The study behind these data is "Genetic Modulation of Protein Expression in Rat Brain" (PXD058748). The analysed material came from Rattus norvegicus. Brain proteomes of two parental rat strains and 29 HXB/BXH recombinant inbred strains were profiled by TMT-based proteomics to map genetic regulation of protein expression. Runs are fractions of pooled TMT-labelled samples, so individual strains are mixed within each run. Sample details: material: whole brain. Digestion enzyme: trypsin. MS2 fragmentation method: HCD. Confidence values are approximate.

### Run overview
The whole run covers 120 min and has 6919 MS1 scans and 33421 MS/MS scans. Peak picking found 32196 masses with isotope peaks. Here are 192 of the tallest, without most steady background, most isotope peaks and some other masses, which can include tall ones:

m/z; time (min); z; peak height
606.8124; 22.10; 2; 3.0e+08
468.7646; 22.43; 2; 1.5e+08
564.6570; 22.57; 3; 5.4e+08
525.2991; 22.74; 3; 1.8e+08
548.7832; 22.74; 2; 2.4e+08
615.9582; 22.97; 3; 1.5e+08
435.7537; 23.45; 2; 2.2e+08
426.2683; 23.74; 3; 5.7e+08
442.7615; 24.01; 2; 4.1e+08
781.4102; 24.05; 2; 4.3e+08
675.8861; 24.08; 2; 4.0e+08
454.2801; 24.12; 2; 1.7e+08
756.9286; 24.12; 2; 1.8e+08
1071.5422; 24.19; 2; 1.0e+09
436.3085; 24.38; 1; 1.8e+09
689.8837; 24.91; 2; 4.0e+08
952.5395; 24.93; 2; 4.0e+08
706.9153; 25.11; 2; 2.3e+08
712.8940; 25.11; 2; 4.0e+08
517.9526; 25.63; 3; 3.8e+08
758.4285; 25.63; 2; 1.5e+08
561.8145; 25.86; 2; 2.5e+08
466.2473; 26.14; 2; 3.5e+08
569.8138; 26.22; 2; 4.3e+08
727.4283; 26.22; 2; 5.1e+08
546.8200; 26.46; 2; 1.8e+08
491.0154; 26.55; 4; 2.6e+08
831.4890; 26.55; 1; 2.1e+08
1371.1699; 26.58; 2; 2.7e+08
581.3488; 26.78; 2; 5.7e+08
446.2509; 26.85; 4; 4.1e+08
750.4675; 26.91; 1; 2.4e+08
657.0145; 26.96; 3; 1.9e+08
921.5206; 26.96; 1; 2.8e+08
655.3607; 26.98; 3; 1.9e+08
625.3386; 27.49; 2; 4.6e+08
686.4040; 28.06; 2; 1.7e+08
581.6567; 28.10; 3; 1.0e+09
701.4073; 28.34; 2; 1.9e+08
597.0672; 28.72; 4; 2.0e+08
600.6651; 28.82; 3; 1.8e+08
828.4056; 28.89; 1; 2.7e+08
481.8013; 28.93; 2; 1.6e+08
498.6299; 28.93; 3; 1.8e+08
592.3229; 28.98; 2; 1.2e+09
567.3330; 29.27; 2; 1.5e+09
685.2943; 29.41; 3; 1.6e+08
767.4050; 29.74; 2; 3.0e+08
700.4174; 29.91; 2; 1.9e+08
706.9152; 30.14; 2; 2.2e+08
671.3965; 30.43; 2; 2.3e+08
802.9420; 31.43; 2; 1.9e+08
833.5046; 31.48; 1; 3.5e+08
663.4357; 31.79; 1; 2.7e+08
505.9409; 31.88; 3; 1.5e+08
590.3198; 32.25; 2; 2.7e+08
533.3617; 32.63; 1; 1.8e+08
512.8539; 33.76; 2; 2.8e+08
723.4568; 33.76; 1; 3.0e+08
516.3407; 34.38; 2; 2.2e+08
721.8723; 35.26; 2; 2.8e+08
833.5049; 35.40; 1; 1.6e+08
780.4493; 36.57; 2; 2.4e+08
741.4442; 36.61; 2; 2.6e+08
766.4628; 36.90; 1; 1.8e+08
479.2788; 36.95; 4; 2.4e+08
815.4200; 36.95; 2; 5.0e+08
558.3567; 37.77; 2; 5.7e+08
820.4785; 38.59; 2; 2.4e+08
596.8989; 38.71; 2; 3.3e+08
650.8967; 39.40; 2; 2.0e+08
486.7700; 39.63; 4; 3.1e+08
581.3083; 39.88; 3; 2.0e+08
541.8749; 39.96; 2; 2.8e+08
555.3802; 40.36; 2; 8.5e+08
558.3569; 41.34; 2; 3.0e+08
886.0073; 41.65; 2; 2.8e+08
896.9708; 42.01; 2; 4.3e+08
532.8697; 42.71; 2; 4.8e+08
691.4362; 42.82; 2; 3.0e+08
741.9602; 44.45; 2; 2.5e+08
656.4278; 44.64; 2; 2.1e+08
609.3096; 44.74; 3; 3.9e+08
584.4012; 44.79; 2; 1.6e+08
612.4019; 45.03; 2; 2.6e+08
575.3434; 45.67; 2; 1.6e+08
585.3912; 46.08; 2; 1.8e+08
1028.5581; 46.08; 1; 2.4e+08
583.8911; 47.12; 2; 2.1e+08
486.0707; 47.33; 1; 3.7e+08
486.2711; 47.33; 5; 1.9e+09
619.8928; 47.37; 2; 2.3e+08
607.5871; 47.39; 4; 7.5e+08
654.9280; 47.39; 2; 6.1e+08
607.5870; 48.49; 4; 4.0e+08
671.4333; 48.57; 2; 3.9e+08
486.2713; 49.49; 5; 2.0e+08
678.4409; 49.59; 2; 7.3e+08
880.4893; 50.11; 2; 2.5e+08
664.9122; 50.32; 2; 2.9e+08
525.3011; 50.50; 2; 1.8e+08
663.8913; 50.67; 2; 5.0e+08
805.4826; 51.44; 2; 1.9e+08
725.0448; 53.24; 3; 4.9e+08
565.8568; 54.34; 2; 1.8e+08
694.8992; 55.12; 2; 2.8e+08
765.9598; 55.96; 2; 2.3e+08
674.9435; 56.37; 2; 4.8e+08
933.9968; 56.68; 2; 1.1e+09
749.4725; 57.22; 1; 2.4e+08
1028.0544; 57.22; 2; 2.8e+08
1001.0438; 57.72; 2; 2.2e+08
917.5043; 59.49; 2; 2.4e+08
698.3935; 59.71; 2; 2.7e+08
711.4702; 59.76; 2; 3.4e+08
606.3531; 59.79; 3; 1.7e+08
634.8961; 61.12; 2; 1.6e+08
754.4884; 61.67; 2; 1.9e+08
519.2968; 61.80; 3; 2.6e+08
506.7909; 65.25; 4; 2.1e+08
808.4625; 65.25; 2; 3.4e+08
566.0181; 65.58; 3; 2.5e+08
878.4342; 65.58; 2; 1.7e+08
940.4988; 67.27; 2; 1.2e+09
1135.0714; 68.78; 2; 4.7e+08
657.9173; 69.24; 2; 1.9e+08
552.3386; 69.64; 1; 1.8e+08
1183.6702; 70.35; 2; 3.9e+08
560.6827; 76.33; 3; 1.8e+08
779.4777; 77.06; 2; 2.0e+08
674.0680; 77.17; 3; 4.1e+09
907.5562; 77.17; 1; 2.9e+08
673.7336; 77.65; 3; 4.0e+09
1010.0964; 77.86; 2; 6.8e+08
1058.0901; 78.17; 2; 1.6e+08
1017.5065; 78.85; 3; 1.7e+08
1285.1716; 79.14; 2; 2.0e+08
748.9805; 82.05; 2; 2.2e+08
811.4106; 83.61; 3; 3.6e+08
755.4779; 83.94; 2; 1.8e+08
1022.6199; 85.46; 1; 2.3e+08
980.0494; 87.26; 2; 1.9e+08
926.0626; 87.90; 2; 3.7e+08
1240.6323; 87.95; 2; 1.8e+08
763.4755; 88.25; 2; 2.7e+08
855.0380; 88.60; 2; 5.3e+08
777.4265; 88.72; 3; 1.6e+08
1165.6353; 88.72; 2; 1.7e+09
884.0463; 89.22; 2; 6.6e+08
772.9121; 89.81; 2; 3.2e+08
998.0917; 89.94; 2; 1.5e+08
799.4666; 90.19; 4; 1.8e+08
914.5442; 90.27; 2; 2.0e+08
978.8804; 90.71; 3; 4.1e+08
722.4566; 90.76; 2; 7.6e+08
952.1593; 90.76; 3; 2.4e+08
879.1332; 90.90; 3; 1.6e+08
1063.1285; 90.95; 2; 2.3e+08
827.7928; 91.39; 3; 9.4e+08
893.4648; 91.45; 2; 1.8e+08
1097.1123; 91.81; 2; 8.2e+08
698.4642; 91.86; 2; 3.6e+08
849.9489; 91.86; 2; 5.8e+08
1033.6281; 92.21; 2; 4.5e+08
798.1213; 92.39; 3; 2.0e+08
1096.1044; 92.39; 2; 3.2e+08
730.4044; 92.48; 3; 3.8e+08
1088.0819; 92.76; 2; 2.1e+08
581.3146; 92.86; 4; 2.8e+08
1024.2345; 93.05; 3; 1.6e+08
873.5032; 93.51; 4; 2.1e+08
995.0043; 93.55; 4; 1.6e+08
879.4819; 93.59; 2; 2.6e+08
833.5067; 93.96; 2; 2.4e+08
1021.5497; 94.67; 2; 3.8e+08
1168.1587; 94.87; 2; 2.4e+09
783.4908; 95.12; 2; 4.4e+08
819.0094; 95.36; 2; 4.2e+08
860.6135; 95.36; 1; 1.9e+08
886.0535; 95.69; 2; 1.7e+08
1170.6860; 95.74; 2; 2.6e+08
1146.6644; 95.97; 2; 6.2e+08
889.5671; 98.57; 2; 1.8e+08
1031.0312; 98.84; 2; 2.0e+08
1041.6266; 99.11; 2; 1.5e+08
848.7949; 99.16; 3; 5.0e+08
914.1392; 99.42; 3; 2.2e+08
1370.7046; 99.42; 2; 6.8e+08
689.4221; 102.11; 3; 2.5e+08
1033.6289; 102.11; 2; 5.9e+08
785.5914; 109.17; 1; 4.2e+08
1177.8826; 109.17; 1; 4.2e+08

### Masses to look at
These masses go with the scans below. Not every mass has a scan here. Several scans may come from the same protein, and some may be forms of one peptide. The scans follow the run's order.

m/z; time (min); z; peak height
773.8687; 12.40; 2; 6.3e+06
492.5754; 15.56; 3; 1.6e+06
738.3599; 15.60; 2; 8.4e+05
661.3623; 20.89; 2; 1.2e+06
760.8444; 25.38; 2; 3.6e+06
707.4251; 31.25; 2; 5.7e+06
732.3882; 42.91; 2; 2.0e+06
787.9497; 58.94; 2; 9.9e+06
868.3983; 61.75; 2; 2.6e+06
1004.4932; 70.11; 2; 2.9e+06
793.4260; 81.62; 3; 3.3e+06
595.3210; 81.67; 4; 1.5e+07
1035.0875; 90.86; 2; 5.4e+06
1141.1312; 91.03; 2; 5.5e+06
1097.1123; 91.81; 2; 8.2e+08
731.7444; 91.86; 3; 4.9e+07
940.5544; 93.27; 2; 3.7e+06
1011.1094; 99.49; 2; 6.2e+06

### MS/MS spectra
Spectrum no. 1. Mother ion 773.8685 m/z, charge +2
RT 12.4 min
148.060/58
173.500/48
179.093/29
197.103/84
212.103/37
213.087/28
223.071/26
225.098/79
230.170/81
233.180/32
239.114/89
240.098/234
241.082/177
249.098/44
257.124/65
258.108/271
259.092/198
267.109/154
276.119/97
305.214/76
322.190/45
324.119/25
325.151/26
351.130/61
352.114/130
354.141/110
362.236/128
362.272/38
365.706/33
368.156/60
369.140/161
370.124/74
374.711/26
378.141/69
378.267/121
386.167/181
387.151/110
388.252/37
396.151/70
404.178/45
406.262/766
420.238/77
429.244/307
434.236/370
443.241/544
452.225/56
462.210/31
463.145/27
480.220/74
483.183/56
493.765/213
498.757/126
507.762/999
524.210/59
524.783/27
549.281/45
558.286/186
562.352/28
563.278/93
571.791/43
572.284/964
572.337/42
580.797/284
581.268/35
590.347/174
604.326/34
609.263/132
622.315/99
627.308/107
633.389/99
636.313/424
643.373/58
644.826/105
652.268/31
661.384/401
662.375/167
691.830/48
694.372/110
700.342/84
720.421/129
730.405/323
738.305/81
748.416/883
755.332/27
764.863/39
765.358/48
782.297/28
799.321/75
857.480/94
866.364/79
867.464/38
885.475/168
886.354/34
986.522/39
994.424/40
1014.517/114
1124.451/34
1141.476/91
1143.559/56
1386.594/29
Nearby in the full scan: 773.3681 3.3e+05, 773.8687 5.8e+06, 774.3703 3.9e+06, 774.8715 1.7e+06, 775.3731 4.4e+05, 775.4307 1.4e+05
Peak assignments: y_1 = 148.060, y_2 = 276.119, y_3 = 404.178, y_6 = 799.321, y_7 = 886.354, y_10 = 1141.476, b_1 = 406.262, b_3 = 590.347, b_4 = 661.384, b_5 = 748.416, b_6 = 885.475, b_6 2+ = 443.241, b_7 = 1014.517, b_7 2+ = 507.762, b_8 = 1143.559, b_8 2+ = 572.284, b_9 2+ = 636.313, b_10 2+ = 700.342, y_2-H2O = 258.108, y_2-NH3 = 259.092, y_3-H2O = 386.167, y_3-NH3 = 387.151, y_6-NH3 = 782.297, y_10-NH3 = 1124.451, b_3-H2O = 572.337, b_4-H2O = 643.373, b_5-H2O = 730.405, b_6-H2O = 867.464, b_6-H2O 2+ = 434.236, b_7-H2O 2+ = 498.757, b_8-H2O 2+ = 563.278, b_9-H2O 2+ = 627.308, b_10-NH3 2+ = 691.830, a_1 = 378.267, a_3 = 562.352, a_4 = 633.389, a_5 = 720.421, a_6 = 857.480, a_7 = 986.522, precursor-H2O 2+ = 764.863, precursor-NH3 2+ = 765.358, SH-CO internal = 197.103, SH internal = 225.098, HE-CO internal = 239.114, HE-H2O internal = 249.098, QQ internal = 257.124, HE internal = 267.109, SHE internal = 354.141, HEE-H2O internal = 378.141, HEE internal = 396.151, PSASH internal = 480.220, SHEE internal = 483.183, HEEQ internal = 524.210, PSASHE internal = 609.263, tag ion = 305.214
Peptide: [+304.2071]-TPSASHEEQQE, almost certain
Protein: Small glutamine-rich tetratricopeptide repeat-containing protein alpha (Sgta, O70593)

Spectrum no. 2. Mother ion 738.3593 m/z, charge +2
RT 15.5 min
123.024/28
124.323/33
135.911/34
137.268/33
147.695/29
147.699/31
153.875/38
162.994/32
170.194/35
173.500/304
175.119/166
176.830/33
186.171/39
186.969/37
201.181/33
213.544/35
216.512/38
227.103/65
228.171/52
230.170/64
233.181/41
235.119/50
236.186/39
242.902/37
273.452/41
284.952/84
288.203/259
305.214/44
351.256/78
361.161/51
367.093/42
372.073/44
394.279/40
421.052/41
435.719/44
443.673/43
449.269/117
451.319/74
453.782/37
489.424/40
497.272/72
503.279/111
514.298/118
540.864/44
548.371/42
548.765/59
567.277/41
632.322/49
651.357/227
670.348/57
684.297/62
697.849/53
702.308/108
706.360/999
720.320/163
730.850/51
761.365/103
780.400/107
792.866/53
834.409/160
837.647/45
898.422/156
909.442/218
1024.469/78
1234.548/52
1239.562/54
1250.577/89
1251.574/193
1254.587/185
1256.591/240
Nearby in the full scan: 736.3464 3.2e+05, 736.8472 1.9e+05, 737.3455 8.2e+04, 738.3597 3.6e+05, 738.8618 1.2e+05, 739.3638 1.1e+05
Peak assignments: y_1 = 175.119, y_2 = 288.203, y_4 = 514.298, y_5 = 651.357, y_6 = 780.400, y_7 = 909.442, y_8 = 1024.469, b_2 = 567.277, y_4-NH3 = 497.272, b_2-CH4SO = 503.279, b_3-CH4SO = 632.322, b_4-CH4SO = 761.365, b_5-CH4SO = 898.422, precursor-CH4SO 2+ = 706.360, tag ion = 305.214
Peptide: [+304.2071]-M[+15.9949]DEEHPELR, almost certain
Protein: Secernin-1 (Scrn1, Q6AY84)

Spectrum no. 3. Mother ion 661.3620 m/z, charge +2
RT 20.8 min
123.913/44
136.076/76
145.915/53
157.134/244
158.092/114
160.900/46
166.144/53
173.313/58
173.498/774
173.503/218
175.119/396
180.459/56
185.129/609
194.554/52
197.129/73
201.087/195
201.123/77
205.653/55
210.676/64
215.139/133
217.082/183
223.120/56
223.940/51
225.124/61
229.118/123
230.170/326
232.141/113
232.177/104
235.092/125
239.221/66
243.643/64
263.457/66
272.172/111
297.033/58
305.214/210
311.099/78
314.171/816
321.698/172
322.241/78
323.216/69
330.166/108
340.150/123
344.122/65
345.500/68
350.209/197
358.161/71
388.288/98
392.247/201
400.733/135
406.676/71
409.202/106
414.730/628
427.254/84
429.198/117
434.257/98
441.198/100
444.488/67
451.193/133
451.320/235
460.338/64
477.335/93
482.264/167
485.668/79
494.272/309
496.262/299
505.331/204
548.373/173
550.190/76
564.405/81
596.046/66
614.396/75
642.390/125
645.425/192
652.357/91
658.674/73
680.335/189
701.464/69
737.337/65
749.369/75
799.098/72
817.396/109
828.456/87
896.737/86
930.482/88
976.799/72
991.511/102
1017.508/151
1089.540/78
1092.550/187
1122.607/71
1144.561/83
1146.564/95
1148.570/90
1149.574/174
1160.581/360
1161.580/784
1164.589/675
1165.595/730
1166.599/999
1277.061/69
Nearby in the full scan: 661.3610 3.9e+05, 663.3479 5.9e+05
Peak assignments: y_1 = 175.119, y_2 = 232.141, y_4 = 494.272, y_6 = 680.335, y_7 = 817.396, y_7 2+ = 409.202, y_8 = 930.482, b_1 = 392.247, b_2 = 505.331, b_3 = 642.390, b_4 2+ = 350.209, b_5 = 828.456, b_5 2+ = 414.730, b_6 = 991.511, b_6 2+ = 496.262, y_1-NH3 = 158.092, a_2 = 477.335, a_3 = 614.396, precursor-H2O 2+ = 652.357, imm. Y = 136.076, tag ion = 305.214
Peptide: [+304.2071]-SLHGEYVGR, almost certain
Protein: Sodium-driven chloride bicarbonate exchanger (Slc4a10, Q80ZA5)

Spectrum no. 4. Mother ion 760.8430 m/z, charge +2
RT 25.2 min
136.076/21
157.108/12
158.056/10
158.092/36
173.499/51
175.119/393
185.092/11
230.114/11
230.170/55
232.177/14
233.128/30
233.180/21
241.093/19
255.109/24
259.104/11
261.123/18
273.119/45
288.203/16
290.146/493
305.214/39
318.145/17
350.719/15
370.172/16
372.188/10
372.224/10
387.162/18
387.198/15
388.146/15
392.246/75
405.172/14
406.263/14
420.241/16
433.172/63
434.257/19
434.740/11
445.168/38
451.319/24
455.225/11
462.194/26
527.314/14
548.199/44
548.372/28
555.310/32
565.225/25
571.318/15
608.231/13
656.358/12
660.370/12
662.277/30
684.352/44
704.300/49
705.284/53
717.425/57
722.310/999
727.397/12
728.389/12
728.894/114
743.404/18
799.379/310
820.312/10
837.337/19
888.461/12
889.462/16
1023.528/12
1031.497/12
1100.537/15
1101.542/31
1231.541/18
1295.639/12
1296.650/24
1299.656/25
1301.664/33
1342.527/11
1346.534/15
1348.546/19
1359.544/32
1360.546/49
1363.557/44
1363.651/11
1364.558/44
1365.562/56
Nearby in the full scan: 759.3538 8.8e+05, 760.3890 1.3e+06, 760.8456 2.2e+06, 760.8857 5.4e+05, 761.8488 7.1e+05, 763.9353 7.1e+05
Peak assignments: y_1 = 175.119, y_2 = 290.146, y_3 = 405.172, y_4 = 462.194, y_6 = 722.310, y_7 = 837.337, y_9 2+ = 565.225, b_1 = 392.246, b_2 = 555.310, b_3 = 684.352, b_4 = 799.379, b_8 = 1231.541, y_1-H2O = 157.108, y_1-NH3 = 158.092, y_2-NH3 = 273.119, y_3-H2O = 387.162, y_3-NH3 = 388.146, y_4-NH3 = 445.168, y_5-NH3 = 608.231, y_6-H2O = 704.300, y_6-NH3 = 705.284, y_7-NH3 = 820.312, a_2 = 527.314, a_3 = 656.358, PY-CO internal = 233.128, PY internal = 261.123, PYG internal = 318.145, DPYG internal = 433.172, PYGDD internal = 548.199, imm. Y = 136.076, tag ion = 305.214
Peptide: [+304.2071]-SYEDPYGDDR, almost certain
Protein: Plakophilin 4 (Pkp4, F1M2K6)

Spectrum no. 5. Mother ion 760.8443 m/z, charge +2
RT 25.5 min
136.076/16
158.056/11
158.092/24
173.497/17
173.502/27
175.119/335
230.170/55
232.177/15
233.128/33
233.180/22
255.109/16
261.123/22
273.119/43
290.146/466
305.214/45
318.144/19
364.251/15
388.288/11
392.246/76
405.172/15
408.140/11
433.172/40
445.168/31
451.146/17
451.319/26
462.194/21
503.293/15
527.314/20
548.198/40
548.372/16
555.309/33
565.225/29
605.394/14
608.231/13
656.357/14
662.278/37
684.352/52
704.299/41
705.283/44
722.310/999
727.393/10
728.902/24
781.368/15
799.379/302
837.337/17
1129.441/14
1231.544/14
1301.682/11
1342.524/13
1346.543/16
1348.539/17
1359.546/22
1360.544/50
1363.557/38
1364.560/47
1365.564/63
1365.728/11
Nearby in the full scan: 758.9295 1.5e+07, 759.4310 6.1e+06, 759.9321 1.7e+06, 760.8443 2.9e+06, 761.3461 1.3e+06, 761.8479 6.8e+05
The same precursor as scan 4 and at about the same time. Recurring here: that scan's b_8, y_1, y_2, y_3, y_4, y_6, y_7 and y_9 2+.
Peak assignments: y_1 = 175.119, y_2 = 290.146, y_3 = 405.172, y_4 = 462.194, y_6 = 722.310, y_7 = 837.337, y_9 = 1129.441, y_9 2+ = 565.225, b_1 = 392.246, b_2 = 555.309, b_3 = 684.352, b_4 = 799.379, b_8 = 1231.544, y_1-NH3 = 158.092, y_2-NH3 = 273.119, y_4-NH3 = 445.168, y_5-NH3 = 608.231, y_6-H2O = 704.299, y_6-NH3 = 705.283, b_4-H2O = 781.368, a_1 = 364.251, a_2 = 527.314, a_3 = 656.357, PY-CO internal = 233.128, PY internal = 261.123, PYG internal = 318.144, YED internal = 408.140, DPYG internal = 433.172, YGDD internal = 451.146, PYGDD internal = 548.198, imm. Y = 136.076, tag ion = 305.214
Peptide: [+304.2071]-SYEDPYGDDR, almost certain
Protein: Plakophilin 4 (Pkp4, F1M2K6)

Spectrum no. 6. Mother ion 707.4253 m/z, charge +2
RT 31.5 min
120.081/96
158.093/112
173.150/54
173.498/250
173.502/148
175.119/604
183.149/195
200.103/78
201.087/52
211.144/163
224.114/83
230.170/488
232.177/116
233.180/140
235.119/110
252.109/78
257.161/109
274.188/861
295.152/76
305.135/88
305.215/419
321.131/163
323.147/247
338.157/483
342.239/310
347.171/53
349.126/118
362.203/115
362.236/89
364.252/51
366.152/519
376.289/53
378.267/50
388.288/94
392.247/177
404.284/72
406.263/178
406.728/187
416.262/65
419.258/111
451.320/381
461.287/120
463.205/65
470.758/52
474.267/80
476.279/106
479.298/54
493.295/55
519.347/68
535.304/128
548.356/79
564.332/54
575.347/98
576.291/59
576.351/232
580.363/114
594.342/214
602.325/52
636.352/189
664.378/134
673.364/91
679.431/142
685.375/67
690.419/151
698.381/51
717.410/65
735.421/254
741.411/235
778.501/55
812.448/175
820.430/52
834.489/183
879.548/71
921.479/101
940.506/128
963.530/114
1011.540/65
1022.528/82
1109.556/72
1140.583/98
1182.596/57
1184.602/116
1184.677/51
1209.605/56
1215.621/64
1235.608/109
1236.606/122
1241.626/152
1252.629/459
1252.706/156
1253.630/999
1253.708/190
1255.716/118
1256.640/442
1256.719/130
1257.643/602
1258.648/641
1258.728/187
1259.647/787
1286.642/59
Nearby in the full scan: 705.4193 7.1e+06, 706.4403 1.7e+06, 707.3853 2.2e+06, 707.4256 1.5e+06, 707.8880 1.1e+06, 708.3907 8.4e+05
Peak assignments: y_1 = 451.320, y_2 = 580.363, y_3 = 679.431, y_4 = 778.501, y_5 = 879.548, b_1 = 406.263, b_2 = 535.304, b_3 = 636.352, b_4 = 735.421, b_5 = 834.489, b_6 = 963.530, b_4-H2O = 717.410, a_1 = 378.267, tag ion = 305.215
Peptide: [+304.2071]-TETVVEK[+304.2071], highly likely
Protein: Plexin-B1 (Plxnb1, D3ZDX5)
Looks chimeric with: [+304.2071]-STTFAQAEVR (2+, m/z 707.39): y_1 = 175.119, y_2 = 274.188, y_4 = 474.267, b_2 = 493.295, b_3 = 594.342, y_5 = 602.325, y_6 = 673.364, b_4 = 741.411, b_5 = 812.448, y_7 = 820.430, y_8 = 921.479, b_6 = 940.506, b_7 = 1011.540, y_9 = 1022.528, b_8 = 1140.583

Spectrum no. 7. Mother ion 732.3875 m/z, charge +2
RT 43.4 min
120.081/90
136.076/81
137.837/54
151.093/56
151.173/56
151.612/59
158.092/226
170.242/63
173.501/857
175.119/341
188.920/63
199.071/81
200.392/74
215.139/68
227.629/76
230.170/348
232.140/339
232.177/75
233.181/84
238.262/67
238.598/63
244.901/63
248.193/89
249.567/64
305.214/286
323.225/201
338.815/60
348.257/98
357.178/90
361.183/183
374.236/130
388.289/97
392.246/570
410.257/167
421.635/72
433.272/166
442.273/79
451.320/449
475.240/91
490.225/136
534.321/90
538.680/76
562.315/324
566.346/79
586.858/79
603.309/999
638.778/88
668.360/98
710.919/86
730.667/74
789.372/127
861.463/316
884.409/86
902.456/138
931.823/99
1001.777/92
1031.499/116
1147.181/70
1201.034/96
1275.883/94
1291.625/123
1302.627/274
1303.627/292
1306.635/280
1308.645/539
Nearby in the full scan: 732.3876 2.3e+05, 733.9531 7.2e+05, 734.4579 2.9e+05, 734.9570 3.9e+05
Peak assignments: y_1 = 175.119, y_2 = 232.140, y_3 = 361.183, y_4 = 490.225, y_5 = 603.309, y_7 = 789.372, y_8 = 902.456, y_9 = 1031.499, b_1 = 433.272, b_2 = 562.315, b_5 = 861.463, y_1-NH3 = 158.092, a_2 = 534.321, tag ion = 305.214
Peptide: [+304.2071]-QEIADIEEGR, almost certain
Protein: Glycine cleavage system P protein (Gldc, A0A8I6AWV3)

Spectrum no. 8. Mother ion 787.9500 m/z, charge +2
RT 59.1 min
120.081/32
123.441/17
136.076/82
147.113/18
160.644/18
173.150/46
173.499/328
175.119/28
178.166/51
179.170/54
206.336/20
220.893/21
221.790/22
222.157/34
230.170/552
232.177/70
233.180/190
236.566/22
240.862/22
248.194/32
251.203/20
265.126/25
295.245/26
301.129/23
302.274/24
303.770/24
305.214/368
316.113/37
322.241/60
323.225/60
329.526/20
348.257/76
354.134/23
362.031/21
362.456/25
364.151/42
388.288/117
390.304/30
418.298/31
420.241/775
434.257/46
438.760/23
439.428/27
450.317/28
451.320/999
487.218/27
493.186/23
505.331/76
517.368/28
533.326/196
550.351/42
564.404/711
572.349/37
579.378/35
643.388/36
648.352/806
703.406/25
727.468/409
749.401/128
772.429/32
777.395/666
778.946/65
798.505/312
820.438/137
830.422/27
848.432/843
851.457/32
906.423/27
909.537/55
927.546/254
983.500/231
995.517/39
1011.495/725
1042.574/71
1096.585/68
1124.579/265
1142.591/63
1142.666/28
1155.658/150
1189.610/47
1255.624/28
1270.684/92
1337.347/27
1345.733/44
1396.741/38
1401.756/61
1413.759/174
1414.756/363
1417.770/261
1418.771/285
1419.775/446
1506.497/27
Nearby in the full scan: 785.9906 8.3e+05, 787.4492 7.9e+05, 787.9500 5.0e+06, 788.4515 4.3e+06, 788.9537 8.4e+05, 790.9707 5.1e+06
Peak assignments: y_1 = 451.320, y_2 = 564.404, y_3 = 727.468, y_4 = 798.505, y_5 = 927.546, y_6 = 1042.574, y_7 = 1155.658, b_1 = 420.241, b_2 = 533.326, b_3 = 648.352, b_4 = 777.395, b_5 = 848.432, b_6 = 1011.495, b_7 = 1124.579, y_5-H2O = 909.537, b_5-H2O = 830.422, a_2 = 505.331, a_4 = 749.401, a_5 = 820.438, a_6 = 983.500, a_7 = 1096.585, precursor-H2O 2+ = 778.946, DEA internal = 316.113, EAY internal = 364.151, imm. Y = 136.076, tag ion = 305.214
Peptide: [+304.2071]-DLDEAYLK[+304.2071], almost certain
Protein: Shisa family member 7 (Shisa7, D3ZPJ0)

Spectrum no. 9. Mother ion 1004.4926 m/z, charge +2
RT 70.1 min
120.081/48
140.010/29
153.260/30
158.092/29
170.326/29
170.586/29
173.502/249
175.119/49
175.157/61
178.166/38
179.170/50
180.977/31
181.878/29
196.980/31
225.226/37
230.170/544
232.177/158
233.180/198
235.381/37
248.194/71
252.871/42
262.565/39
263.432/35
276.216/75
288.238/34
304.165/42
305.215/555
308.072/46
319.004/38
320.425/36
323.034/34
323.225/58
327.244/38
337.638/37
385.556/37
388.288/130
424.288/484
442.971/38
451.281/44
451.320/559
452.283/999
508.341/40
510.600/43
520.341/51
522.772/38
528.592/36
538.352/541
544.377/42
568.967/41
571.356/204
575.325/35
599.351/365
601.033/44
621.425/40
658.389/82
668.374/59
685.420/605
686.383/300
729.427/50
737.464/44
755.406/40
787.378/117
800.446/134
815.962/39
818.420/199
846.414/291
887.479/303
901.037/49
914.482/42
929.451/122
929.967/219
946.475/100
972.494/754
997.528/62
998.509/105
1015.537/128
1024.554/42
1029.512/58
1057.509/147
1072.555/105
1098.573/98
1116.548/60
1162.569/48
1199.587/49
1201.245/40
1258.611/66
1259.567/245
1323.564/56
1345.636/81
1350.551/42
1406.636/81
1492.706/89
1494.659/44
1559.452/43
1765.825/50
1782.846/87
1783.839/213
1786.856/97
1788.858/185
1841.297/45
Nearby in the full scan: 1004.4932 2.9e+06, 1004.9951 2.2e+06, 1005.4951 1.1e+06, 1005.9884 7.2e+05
Peak assignments: y_1 = 451.320, y_2 = 538.352, y_3 = 685.420, y_4 = 800.446, y_5 = 887.479, y_6 = 1015.537, y_7 = 1162.569, b_1 = 452.283, b_2 = 599.351, b_3 = 686.383, b_4 = 846.414, b_8 = 1323.564, y_2-H2O = 520.341, y_6-H2O = 997.528, y_6-NH3 = 998.509, y_7-CH4SO = 1098.573, y_8-CH4SO = 1258.611, y_9-CH4SO = 1345.636, y_10-CH4SO = 1492.706, b_3-H2O = 668.374, b_5-CH4SO = 929.451, b_6-CH4SO = 1057.509, b_8-CH4SO = 1259.567, b_9-CH4SO = 1406.636, a_1 = 424.288, a_2 = 571.356, a_3 = 658.389, a_4 = 818.420, precursor-CH4SO 2+ = 972.494, C[+57.0215]M[+15.9949] internal = 308.072, imm. F = 120.081, tag ion = 305.215
Peptide: [+304.2071]-FFSC[+57.0215]M[+15.9949]QSDFSK[+304.2071], almost certain
Protein: NAD-dependent protein deacetylase sirtuin-2 (Sirt2, Q5RJQ4)

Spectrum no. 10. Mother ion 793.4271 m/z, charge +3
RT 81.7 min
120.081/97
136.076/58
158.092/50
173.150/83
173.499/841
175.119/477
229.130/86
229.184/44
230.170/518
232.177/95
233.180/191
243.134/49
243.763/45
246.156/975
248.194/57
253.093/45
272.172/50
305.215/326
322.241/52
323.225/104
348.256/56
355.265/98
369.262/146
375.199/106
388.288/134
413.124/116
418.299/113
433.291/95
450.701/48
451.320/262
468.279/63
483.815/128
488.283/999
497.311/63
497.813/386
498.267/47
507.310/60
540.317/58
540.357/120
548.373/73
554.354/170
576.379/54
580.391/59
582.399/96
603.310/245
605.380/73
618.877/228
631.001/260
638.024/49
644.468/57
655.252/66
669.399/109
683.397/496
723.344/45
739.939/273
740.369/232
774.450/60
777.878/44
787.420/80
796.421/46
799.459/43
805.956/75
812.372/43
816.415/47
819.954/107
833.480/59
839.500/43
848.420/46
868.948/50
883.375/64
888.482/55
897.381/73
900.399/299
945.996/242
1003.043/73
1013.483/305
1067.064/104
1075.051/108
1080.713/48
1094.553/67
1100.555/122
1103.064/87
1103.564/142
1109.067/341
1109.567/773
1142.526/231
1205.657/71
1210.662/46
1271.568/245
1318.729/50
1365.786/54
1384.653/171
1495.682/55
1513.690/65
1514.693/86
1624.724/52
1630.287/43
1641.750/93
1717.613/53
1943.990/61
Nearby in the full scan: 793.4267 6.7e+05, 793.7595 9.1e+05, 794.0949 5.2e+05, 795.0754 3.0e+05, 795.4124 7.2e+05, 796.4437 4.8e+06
Peak assignments: y_1 = 175.119, y_2 = 246.156, y_3 = 375.199, y_4 = 488.283, y_5 = 603.310, y_6 = 740.369, y_7 = 900.399, y_7 2+ = 450.701, y_8 = 1013.483, y_9 = 1142.526, y_10 = 1271.568, y_11 = 1384.653, y_12 = 1513.690, y_13 = 1641.750, b_1 2+ = 369.262, b_2 2+ = 433.291, b_3 2+ = 497.813, b_4 2+ = 554.354, b_5 2+ = 618.877, b_6 = 1365.786, b_6 2+ = 683.397, b_7 2+ = 739.939, b_8 2+ = 819.954, b_9 2+ = 888.482, b_10 2+ = 945.996, b_12 2+ = 1067.064, y_1-NH3 = 158.092, y_2-NH3 = 229.130, y_6-NH3 = 723.344, y_7-NH3 = 883.375, y_12-H2O = 1495.682, y_13-NH3 = 1624.724, y_13-H2O 2+ = 812.372, precursor-H2O 3+ = 787.420, EL internal = 243.134, HD internal = 253.093, C[+57.0215]HD internal = 413.124, tag ion = 305.215, y_12 M+1 = 1514.693
Peptide: [+304.2071]-K[+304.2071]QELEEIC[+57.0215]HDLEAR, almost certain
Protein: Myosin-9 (Myh9, Q62812)

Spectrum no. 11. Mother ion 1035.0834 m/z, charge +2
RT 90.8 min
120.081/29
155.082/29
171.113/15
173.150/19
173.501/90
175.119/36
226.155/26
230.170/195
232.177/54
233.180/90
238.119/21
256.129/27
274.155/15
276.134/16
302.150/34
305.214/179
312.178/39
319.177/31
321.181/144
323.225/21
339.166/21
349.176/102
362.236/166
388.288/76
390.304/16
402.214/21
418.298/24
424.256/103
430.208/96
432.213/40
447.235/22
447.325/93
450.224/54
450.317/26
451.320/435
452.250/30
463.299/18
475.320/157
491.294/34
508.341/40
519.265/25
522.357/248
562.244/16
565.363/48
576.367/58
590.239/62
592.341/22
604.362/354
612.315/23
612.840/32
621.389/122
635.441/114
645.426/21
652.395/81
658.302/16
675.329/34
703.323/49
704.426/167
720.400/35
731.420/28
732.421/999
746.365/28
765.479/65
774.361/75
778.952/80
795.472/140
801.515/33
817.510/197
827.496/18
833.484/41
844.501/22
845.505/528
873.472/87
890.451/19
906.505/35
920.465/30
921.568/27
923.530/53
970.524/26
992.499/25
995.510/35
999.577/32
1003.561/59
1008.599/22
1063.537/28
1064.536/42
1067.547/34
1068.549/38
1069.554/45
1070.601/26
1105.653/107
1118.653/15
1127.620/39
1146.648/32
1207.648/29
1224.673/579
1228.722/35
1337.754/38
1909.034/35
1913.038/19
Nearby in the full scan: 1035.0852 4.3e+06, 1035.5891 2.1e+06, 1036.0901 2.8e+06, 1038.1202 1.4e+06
Peak assignments: y_1 = 451.320, y_2 = 522.357, y_3 = 635.441, y_4 = 795.472, y_5 = 923.530, y_6 = 1070.601, y_7 = 1127.620, y_8 = 1224.673, y_8 2+ = 612.840, y_9 = 1337.754, b_1 = 362.236, b_2 = 475.320, b_3 = 604.362, b_4 = 732.421, b_5 = 845.505, b_7 = 999.577, b_8 = 1146.648, y_5-NH3 = 906.505, y_8-NH3 = 1207.648, b_5-H2O = 827.496, a_2 = 447.325, a_3 = 576.367, a_4 = 704.426, a_5 = 817.510, a_8 = 1118.653, PG internal = 155.082, FQ internal = 276.134, PGF internal = 302.150, PGFQ internal = 430.208, PGFQC[+57.0215] internal = 590.239, PGFQC[+57.0215]L internal = 703.323, imm. F = 120.081, tag ion = 305.214
Peptide: [+304.2071]-GLEQIPGFQC[+57.0215]LAK[+304.2071], highly likely
Protein: Serine hydrolase RBBP9 (Rbbp9, O88350)

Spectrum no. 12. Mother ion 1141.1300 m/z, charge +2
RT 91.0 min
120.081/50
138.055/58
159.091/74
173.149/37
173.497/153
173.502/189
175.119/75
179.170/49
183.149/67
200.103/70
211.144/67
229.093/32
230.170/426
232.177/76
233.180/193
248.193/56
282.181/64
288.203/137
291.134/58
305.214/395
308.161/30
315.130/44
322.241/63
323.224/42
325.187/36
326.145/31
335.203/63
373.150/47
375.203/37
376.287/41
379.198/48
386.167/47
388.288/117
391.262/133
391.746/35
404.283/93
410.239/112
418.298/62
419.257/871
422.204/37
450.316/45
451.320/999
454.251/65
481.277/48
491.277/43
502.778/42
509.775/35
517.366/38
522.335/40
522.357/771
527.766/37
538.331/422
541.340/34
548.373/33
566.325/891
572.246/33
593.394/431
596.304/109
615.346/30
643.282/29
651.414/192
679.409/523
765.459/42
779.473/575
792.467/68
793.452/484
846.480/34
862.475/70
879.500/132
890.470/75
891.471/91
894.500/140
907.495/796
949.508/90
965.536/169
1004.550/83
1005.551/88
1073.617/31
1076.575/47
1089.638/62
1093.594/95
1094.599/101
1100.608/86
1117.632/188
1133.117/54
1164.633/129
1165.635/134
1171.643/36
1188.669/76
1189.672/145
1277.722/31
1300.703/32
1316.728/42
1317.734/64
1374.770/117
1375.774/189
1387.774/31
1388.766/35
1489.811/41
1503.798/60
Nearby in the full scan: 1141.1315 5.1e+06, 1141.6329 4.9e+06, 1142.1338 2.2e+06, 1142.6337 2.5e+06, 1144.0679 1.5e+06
Peak assignments: y_1 = 451.320, y_2 = 522.357, y_3 = 593.394, y_4 = 779.473, y_5 = 894.500, y_6 = 965.536, y_7 = 1093.594, y_8 = 1164.633, y_9 = 1277.722, y_10 = 1374.770, b_1 = 419.257, b_2 = 566.325, b_3 = 679.409, b_4 = 793.452, b_5 = 907.495, b_6 = 1004.550, b_7 = 1117.632, b_8 = 1188.669, b_9 = 1316.728, b_10 = 1387.774, y_7-NH3 = 1076.575, b_5-NH3 = 890.470, b_7-NH3 = 1100.608, b_8-NH3 = 1171.643, a_1 = 391.262, a_2 = 538.331, a_3 = 651.414, a_4 = 765.459, a_5 = 879.500, a_7 = 1089.638, PL-CO internal = 183.149, AQ internal = 200.103, PL internal = 211.144, NN internal = 229.093, PLA internal = 282.181, QAD internal = 315.130, NPL internal = 325.187, NNP internal = 326.145, ADW internal = 373.150, FIN internal = 375.203, AQAD internal = 386.167, PLAQ internal = 410.239, PLAQA internal = 481.277, PLAQAD internal = 596.304, imm. F = 120.081, imm. W = 159.091, tag ion = 305.214, b_6 M+1 = 1005.551, y_7 M+1 = 1094.599, y_8 M+1 = 1165.635, b_9 M+1 = 1317.734, y_10 M+1 = 1375.774, b_10 M+1 = 1388.766
Peptide: [+304.2071]-NFINNPLAQADWAAK[+304.2071], almost certain
Protein: a variant or close relative of Myosin-9 (Myh9, Q62812)

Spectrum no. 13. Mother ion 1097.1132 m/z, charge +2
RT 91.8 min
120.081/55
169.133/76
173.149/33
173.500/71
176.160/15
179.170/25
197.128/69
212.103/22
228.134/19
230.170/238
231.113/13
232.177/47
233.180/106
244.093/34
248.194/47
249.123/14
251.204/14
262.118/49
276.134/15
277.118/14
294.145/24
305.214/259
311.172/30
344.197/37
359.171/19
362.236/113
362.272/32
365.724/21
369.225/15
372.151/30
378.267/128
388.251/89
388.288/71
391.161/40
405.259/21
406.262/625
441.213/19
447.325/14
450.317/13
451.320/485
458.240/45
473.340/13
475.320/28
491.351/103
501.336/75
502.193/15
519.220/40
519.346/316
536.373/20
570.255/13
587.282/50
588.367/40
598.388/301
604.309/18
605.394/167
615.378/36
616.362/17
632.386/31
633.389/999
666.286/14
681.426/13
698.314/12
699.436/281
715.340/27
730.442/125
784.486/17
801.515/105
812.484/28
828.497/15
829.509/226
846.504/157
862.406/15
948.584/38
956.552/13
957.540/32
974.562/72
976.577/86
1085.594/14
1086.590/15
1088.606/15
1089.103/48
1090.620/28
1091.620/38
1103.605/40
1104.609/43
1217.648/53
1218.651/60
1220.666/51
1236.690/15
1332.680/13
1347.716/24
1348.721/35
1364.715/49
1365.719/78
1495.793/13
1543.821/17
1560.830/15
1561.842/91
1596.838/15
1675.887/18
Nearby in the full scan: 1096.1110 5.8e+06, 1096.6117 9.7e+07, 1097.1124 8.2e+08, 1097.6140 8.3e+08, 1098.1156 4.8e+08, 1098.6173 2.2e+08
Peak assignments: y_1 = 451.320, y_2 = 598.388, y_3 = 699.436, y_4 = 846.504, y_5 = 974.562, y_6 = 1103.605, y_7 = 1217.648, y_8 = 1364.715, y_10 = 1560.830, b_1 = 406.262, b_2 = 519.346, b_3 = 633.389, b_4 = 730.442, b_5 = 829.509, b_6 = 976.577, b_7 = 1090.620, b_9 = 1347.716, y_3-H2O = 681.426, y_4-H2O = 828.497, y_5-H2O = 956.552, y_5-NH3 = 957.540, y_6-H2O = 1085.594, y_10-NH3 = 1543.821, b_2-H2O = 501.336, b_3-H2O = 615.378, b_3-NH3 = 616.362, b_5-NH3 = 812.484, a_1 = 378.267, a_2 = 491.351, a_3 = 605.394, a_5 = 801.515, a_6 = 948.584, precursor-NH3 2+ = 1088.606, PV-CO internal = 169.133, PV internal = 197.128, NP internal = 212.103, LN internal = 228.134, FT-H2O internal = 231.113, NE internal = 244.093, FT internal = 249.123, FN internal = 262.118, QF internal = 276.134, NPV internal = 311.172, PVF internal = 344.197, NEQ internal = 372.151, FNE internal = 391.161, NPVF internal = 458.240, FNEQ internal = 519.220, PVFNE internal = 587.282, PVFNEQ internal = 715.340, imm. F = 120.081, tag ion = 305.214, y_6-H2O M+1 = 1086.590, b_7 M+1 = 1091.620, y_6 M+1 = 1104.609, y_7 M+1 = 1218.651, b_9 M+1 = 1348.721, y_8 M+1 = 1365.719
Peptide: [+304.2071]-TLNPVFNEQFTFK[+304.2071], almost certain
Protein: Synaptotagmin-1 (Syt1, P21707)

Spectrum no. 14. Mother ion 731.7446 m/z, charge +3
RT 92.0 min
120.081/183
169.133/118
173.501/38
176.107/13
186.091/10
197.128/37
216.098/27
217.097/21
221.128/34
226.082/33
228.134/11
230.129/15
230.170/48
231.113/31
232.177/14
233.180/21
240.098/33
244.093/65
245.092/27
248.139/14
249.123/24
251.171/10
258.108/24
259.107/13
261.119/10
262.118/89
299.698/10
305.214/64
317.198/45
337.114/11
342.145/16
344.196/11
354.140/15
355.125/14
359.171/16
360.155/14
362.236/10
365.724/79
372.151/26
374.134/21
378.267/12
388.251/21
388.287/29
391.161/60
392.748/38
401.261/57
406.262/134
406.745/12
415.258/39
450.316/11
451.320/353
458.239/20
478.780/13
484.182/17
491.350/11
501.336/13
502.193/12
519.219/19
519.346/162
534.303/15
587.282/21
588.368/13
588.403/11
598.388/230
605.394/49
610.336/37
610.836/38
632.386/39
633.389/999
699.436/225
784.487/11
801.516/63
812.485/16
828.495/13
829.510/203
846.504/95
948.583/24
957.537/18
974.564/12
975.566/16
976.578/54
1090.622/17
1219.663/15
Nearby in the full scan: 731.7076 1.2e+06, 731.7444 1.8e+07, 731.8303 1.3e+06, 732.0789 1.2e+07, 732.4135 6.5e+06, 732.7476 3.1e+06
Same neutral mass as scan 13, at another charge and at about the same time. Recurring here: that scan's b_5, b_6, b_7, y_1, y_2, y_3, y_4 and y_5.
Peak assignments: y_1 = 451.320, y_2 = 598.388, y_2 2+ = 299.698, y_3 = 699.436, y_4 = 846.504, y_5 = 974.564, b_1 = 406.262, b_2 = 519.346, b_3 = 633.389, b_5 = 829.510, b_6 = 976.578, b_7 = 1090.622, b_8 = 1219.663, y_4-H2O = 828.495, y_5-NH3 = 957.537, y_5-H2O 2+ = 478.780, b_2-H2O = 501.336, b_5-NH3 = 812.485, a_1 = 378.267, a_2 = 491.350, a_3 = 605.394, a_5 = 801.516, a_6 = 948.583, PV-CO internal = 169.133, PV internal = 197.128, NE-CO internal = 216.098, FT-CO internal = 221.128, NE-H2O internal = 226.082, LN internal = 228.134, FT-H2O internal = 231.113, EQ-H2O internal = 240.098, NE internal = 244.093, FT internal = 249.123, EQ internal = 258.108, FN internal = 262.118, PVF internal = 344.196, NEQ-H2O internal = 354.140, NEQ internal = 372.151, FNE internal = 391.161, NPVF internal = 458.239, FNEQ internal = 519.219, PVFNE internal = 587.282, imm. F = 120.081, tag ion = 305.214
Peptide: [+304.2071]-TLNPVFNEQFTFK[+304.2071], almost certain
Protein: Synaptotagmin-1 (Syt1, P21707)

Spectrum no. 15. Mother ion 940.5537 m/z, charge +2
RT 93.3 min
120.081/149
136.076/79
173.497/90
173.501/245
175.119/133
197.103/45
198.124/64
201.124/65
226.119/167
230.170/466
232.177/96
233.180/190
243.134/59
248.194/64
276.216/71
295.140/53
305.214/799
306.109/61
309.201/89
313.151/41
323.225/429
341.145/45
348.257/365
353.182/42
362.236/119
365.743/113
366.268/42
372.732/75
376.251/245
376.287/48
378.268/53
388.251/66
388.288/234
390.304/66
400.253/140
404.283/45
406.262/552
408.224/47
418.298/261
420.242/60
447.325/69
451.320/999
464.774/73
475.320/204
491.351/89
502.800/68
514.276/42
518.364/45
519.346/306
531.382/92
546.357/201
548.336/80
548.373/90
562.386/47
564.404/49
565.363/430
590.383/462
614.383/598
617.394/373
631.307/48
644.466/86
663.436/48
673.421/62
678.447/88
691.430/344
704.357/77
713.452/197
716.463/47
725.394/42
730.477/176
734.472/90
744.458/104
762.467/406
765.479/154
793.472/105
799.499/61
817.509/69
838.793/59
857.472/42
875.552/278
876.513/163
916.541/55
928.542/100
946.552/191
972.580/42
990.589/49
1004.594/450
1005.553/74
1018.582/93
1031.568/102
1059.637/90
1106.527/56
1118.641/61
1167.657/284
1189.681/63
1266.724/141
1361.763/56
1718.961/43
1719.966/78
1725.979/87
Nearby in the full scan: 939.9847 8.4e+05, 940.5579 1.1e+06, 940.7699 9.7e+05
Peak assignments: y_1 = 451.320, y_2 = 614.383, y_3 = 713.452, y_4 = 876.513, y_5 = 1005.553, y_6 = 1118.641, y_7 = 1189.681, y_9 = 1361.763, b_1 = 406.262, b_2 = 519.346, b_3 = 590.383, b_4 = 691.430, b_5 = 762.467, b_6 = 875.552, b_7 = 1004.594, b_8 = 1167.657, b_9 = 1266.724, b_4-H2O = 673.421, b_5-H2O = 744.458, a_1 = 378.268, a_2 = 491.351, a_3 = 562.386, a_4 = 663.436, a_5 = 734.472, imm. Y = 136.076, tag ion = 305.214
Peptide: [+304.2071]-TIATALEYVYK[+304.2071], almost certain
Protein: Biogenesis of lysosome-related organelles complex 1 subunit 1 (Bloc1s1, D3ZKU7)

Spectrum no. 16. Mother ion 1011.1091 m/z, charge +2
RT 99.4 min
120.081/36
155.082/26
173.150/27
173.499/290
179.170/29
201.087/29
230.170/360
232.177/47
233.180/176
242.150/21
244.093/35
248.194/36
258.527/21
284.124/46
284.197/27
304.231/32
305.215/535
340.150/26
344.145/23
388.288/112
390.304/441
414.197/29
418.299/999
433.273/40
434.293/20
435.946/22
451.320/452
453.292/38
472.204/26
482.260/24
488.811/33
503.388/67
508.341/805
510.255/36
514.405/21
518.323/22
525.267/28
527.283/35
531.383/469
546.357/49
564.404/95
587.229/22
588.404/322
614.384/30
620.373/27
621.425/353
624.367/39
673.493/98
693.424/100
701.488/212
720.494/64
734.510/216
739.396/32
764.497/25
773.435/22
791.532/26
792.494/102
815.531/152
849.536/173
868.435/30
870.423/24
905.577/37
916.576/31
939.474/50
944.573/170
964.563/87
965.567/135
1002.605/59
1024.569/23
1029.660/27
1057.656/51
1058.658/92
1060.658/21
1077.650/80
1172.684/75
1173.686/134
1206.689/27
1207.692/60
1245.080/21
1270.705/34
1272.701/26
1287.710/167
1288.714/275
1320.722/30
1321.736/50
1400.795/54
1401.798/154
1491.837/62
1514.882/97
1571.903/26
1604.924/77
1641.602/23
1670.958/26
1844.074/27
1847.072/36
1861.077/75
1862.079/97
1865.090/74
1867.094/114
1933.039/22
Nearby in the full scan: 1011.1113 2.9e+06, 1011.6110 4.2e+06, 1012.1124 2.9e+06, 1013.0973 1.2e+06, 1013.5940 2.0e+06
Peak assignments: y_1 = 451.320, y_2 = 508.341, y_3 = 621.425, y_4 = 734.510, y_5 = 849.536, y_6 = 964.563, y_7 = 1077.650, y_8 = 1206.689, y_9 = 1320.722, b_1 = 418.299, b_2 = 531.383, b_3 = 588.404, b_4 = 701.488, b_5 = 815.531, b_6 = 944.573, b_7 = 1057.656, b_8 = 1172.684, b_9 = 1287.710, b_10 = 1400.795, y_1-NH3 = 434.293, a_1 = 390.304, a_2 = 503.388, a_4 = 673.493, a_6 = 916.576, a_7 = 1029.660, precursor-NH3 2+ = 1002.605, NE internal = 244.093, LGL internal = 284.197, LDD internal = 344.145, GLNE internal = 414.197, NELD internal = 472.204, tag ion = 305.215
Peptide: [+304.2071]-LLGLNELDDLLGK[+304.2071], almost certain
Protein: Plakophilin 4 (Pkp4, F1M2K6)

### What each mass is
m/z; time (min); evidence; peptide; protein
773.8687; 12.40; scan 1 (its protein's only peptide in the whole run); [+304.2071]-TPSASHEEQQE; Sgta (rests on one peptide)
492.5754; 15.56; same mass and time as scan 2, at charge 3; [+304.2071]-M[+15.9949]DEEHPELR; Scrn1
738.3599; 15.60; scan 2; [+304.2071]-M[+15.9949]DEEHPELR; Scrn1
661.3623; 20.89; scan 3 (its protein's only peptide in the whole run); [+304.2071]-SLHGEYVGR; Slc4a10 (rests on one peptide)
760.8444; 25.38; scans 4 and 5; [+304.2071]-SYEDPYGDDR; Pkp4
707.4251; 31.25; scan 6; [+304.2071]-TETVVEK[+304.2071]; Plxnb1
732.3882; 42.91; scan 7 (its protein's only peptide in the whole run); [+304.2071]-QEIADIEEGR; Gldc (rests on one peptide)
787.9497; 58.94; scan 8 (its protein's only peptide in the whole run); [+304.2071]-DLDEAYLK[+304.2071]; Shisa7 (rests on one peptide)
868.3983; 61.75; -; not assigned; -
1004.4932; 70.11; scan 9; [+304.2071]-FFSC[+57.0215]M[+15.9949]QSDFSK[+304.2071]; Sirt2
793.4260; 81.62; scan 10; [+304.2071]-K[+304.2071]QELEEIC[+57.0215]HDLEAR; Myh9
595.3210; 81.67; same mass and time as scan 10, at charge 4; [+304.2071]-K[+304.2071]QELEEIC[+57.0215]HDLEAR; Myh9
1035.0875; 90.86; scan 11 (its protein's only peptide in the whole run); [+304.2071]-GLEQIPGFQC[+57.0215]LAK[+304.2071]; Rbbp9 (rests on one peptide)
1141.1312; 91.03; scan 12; [+304.2071]-NFINNPLAQADWAAK[+304.2071]; a variant or close relative of Myh9
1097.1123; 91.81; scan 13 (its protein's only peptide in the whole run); [+304.2071]-TLNPVFNEQFTFK[+304.2071]; Syt1 (rests on one peptide)
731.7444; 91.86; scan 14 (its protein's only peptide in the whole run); [+304.2071]-TLNPVFNEQFTFK[+304.2071]; Syt1 (rests on one peptide)
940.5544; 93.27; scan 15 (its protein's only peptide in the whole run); [+304.2071]-TIATALEYVYK[+304.2071]; Bloc1s1 (rests on one peptide)
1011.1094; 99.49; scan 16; [+304.2071]-LLGLNELDDLLGK[+304.2071]; Pkp4

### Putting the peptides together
- Scans 4, 5 and 16: 2 peptides of Plakophilin 4 (Pkp4, F1M2K6). These scans cover residues 717-729 and 1092-1101 of its 1146 residues.
- Scans 10 and 12: 2 peptides of Myosin-9 (Myh9, Q62812) or of its close relatives.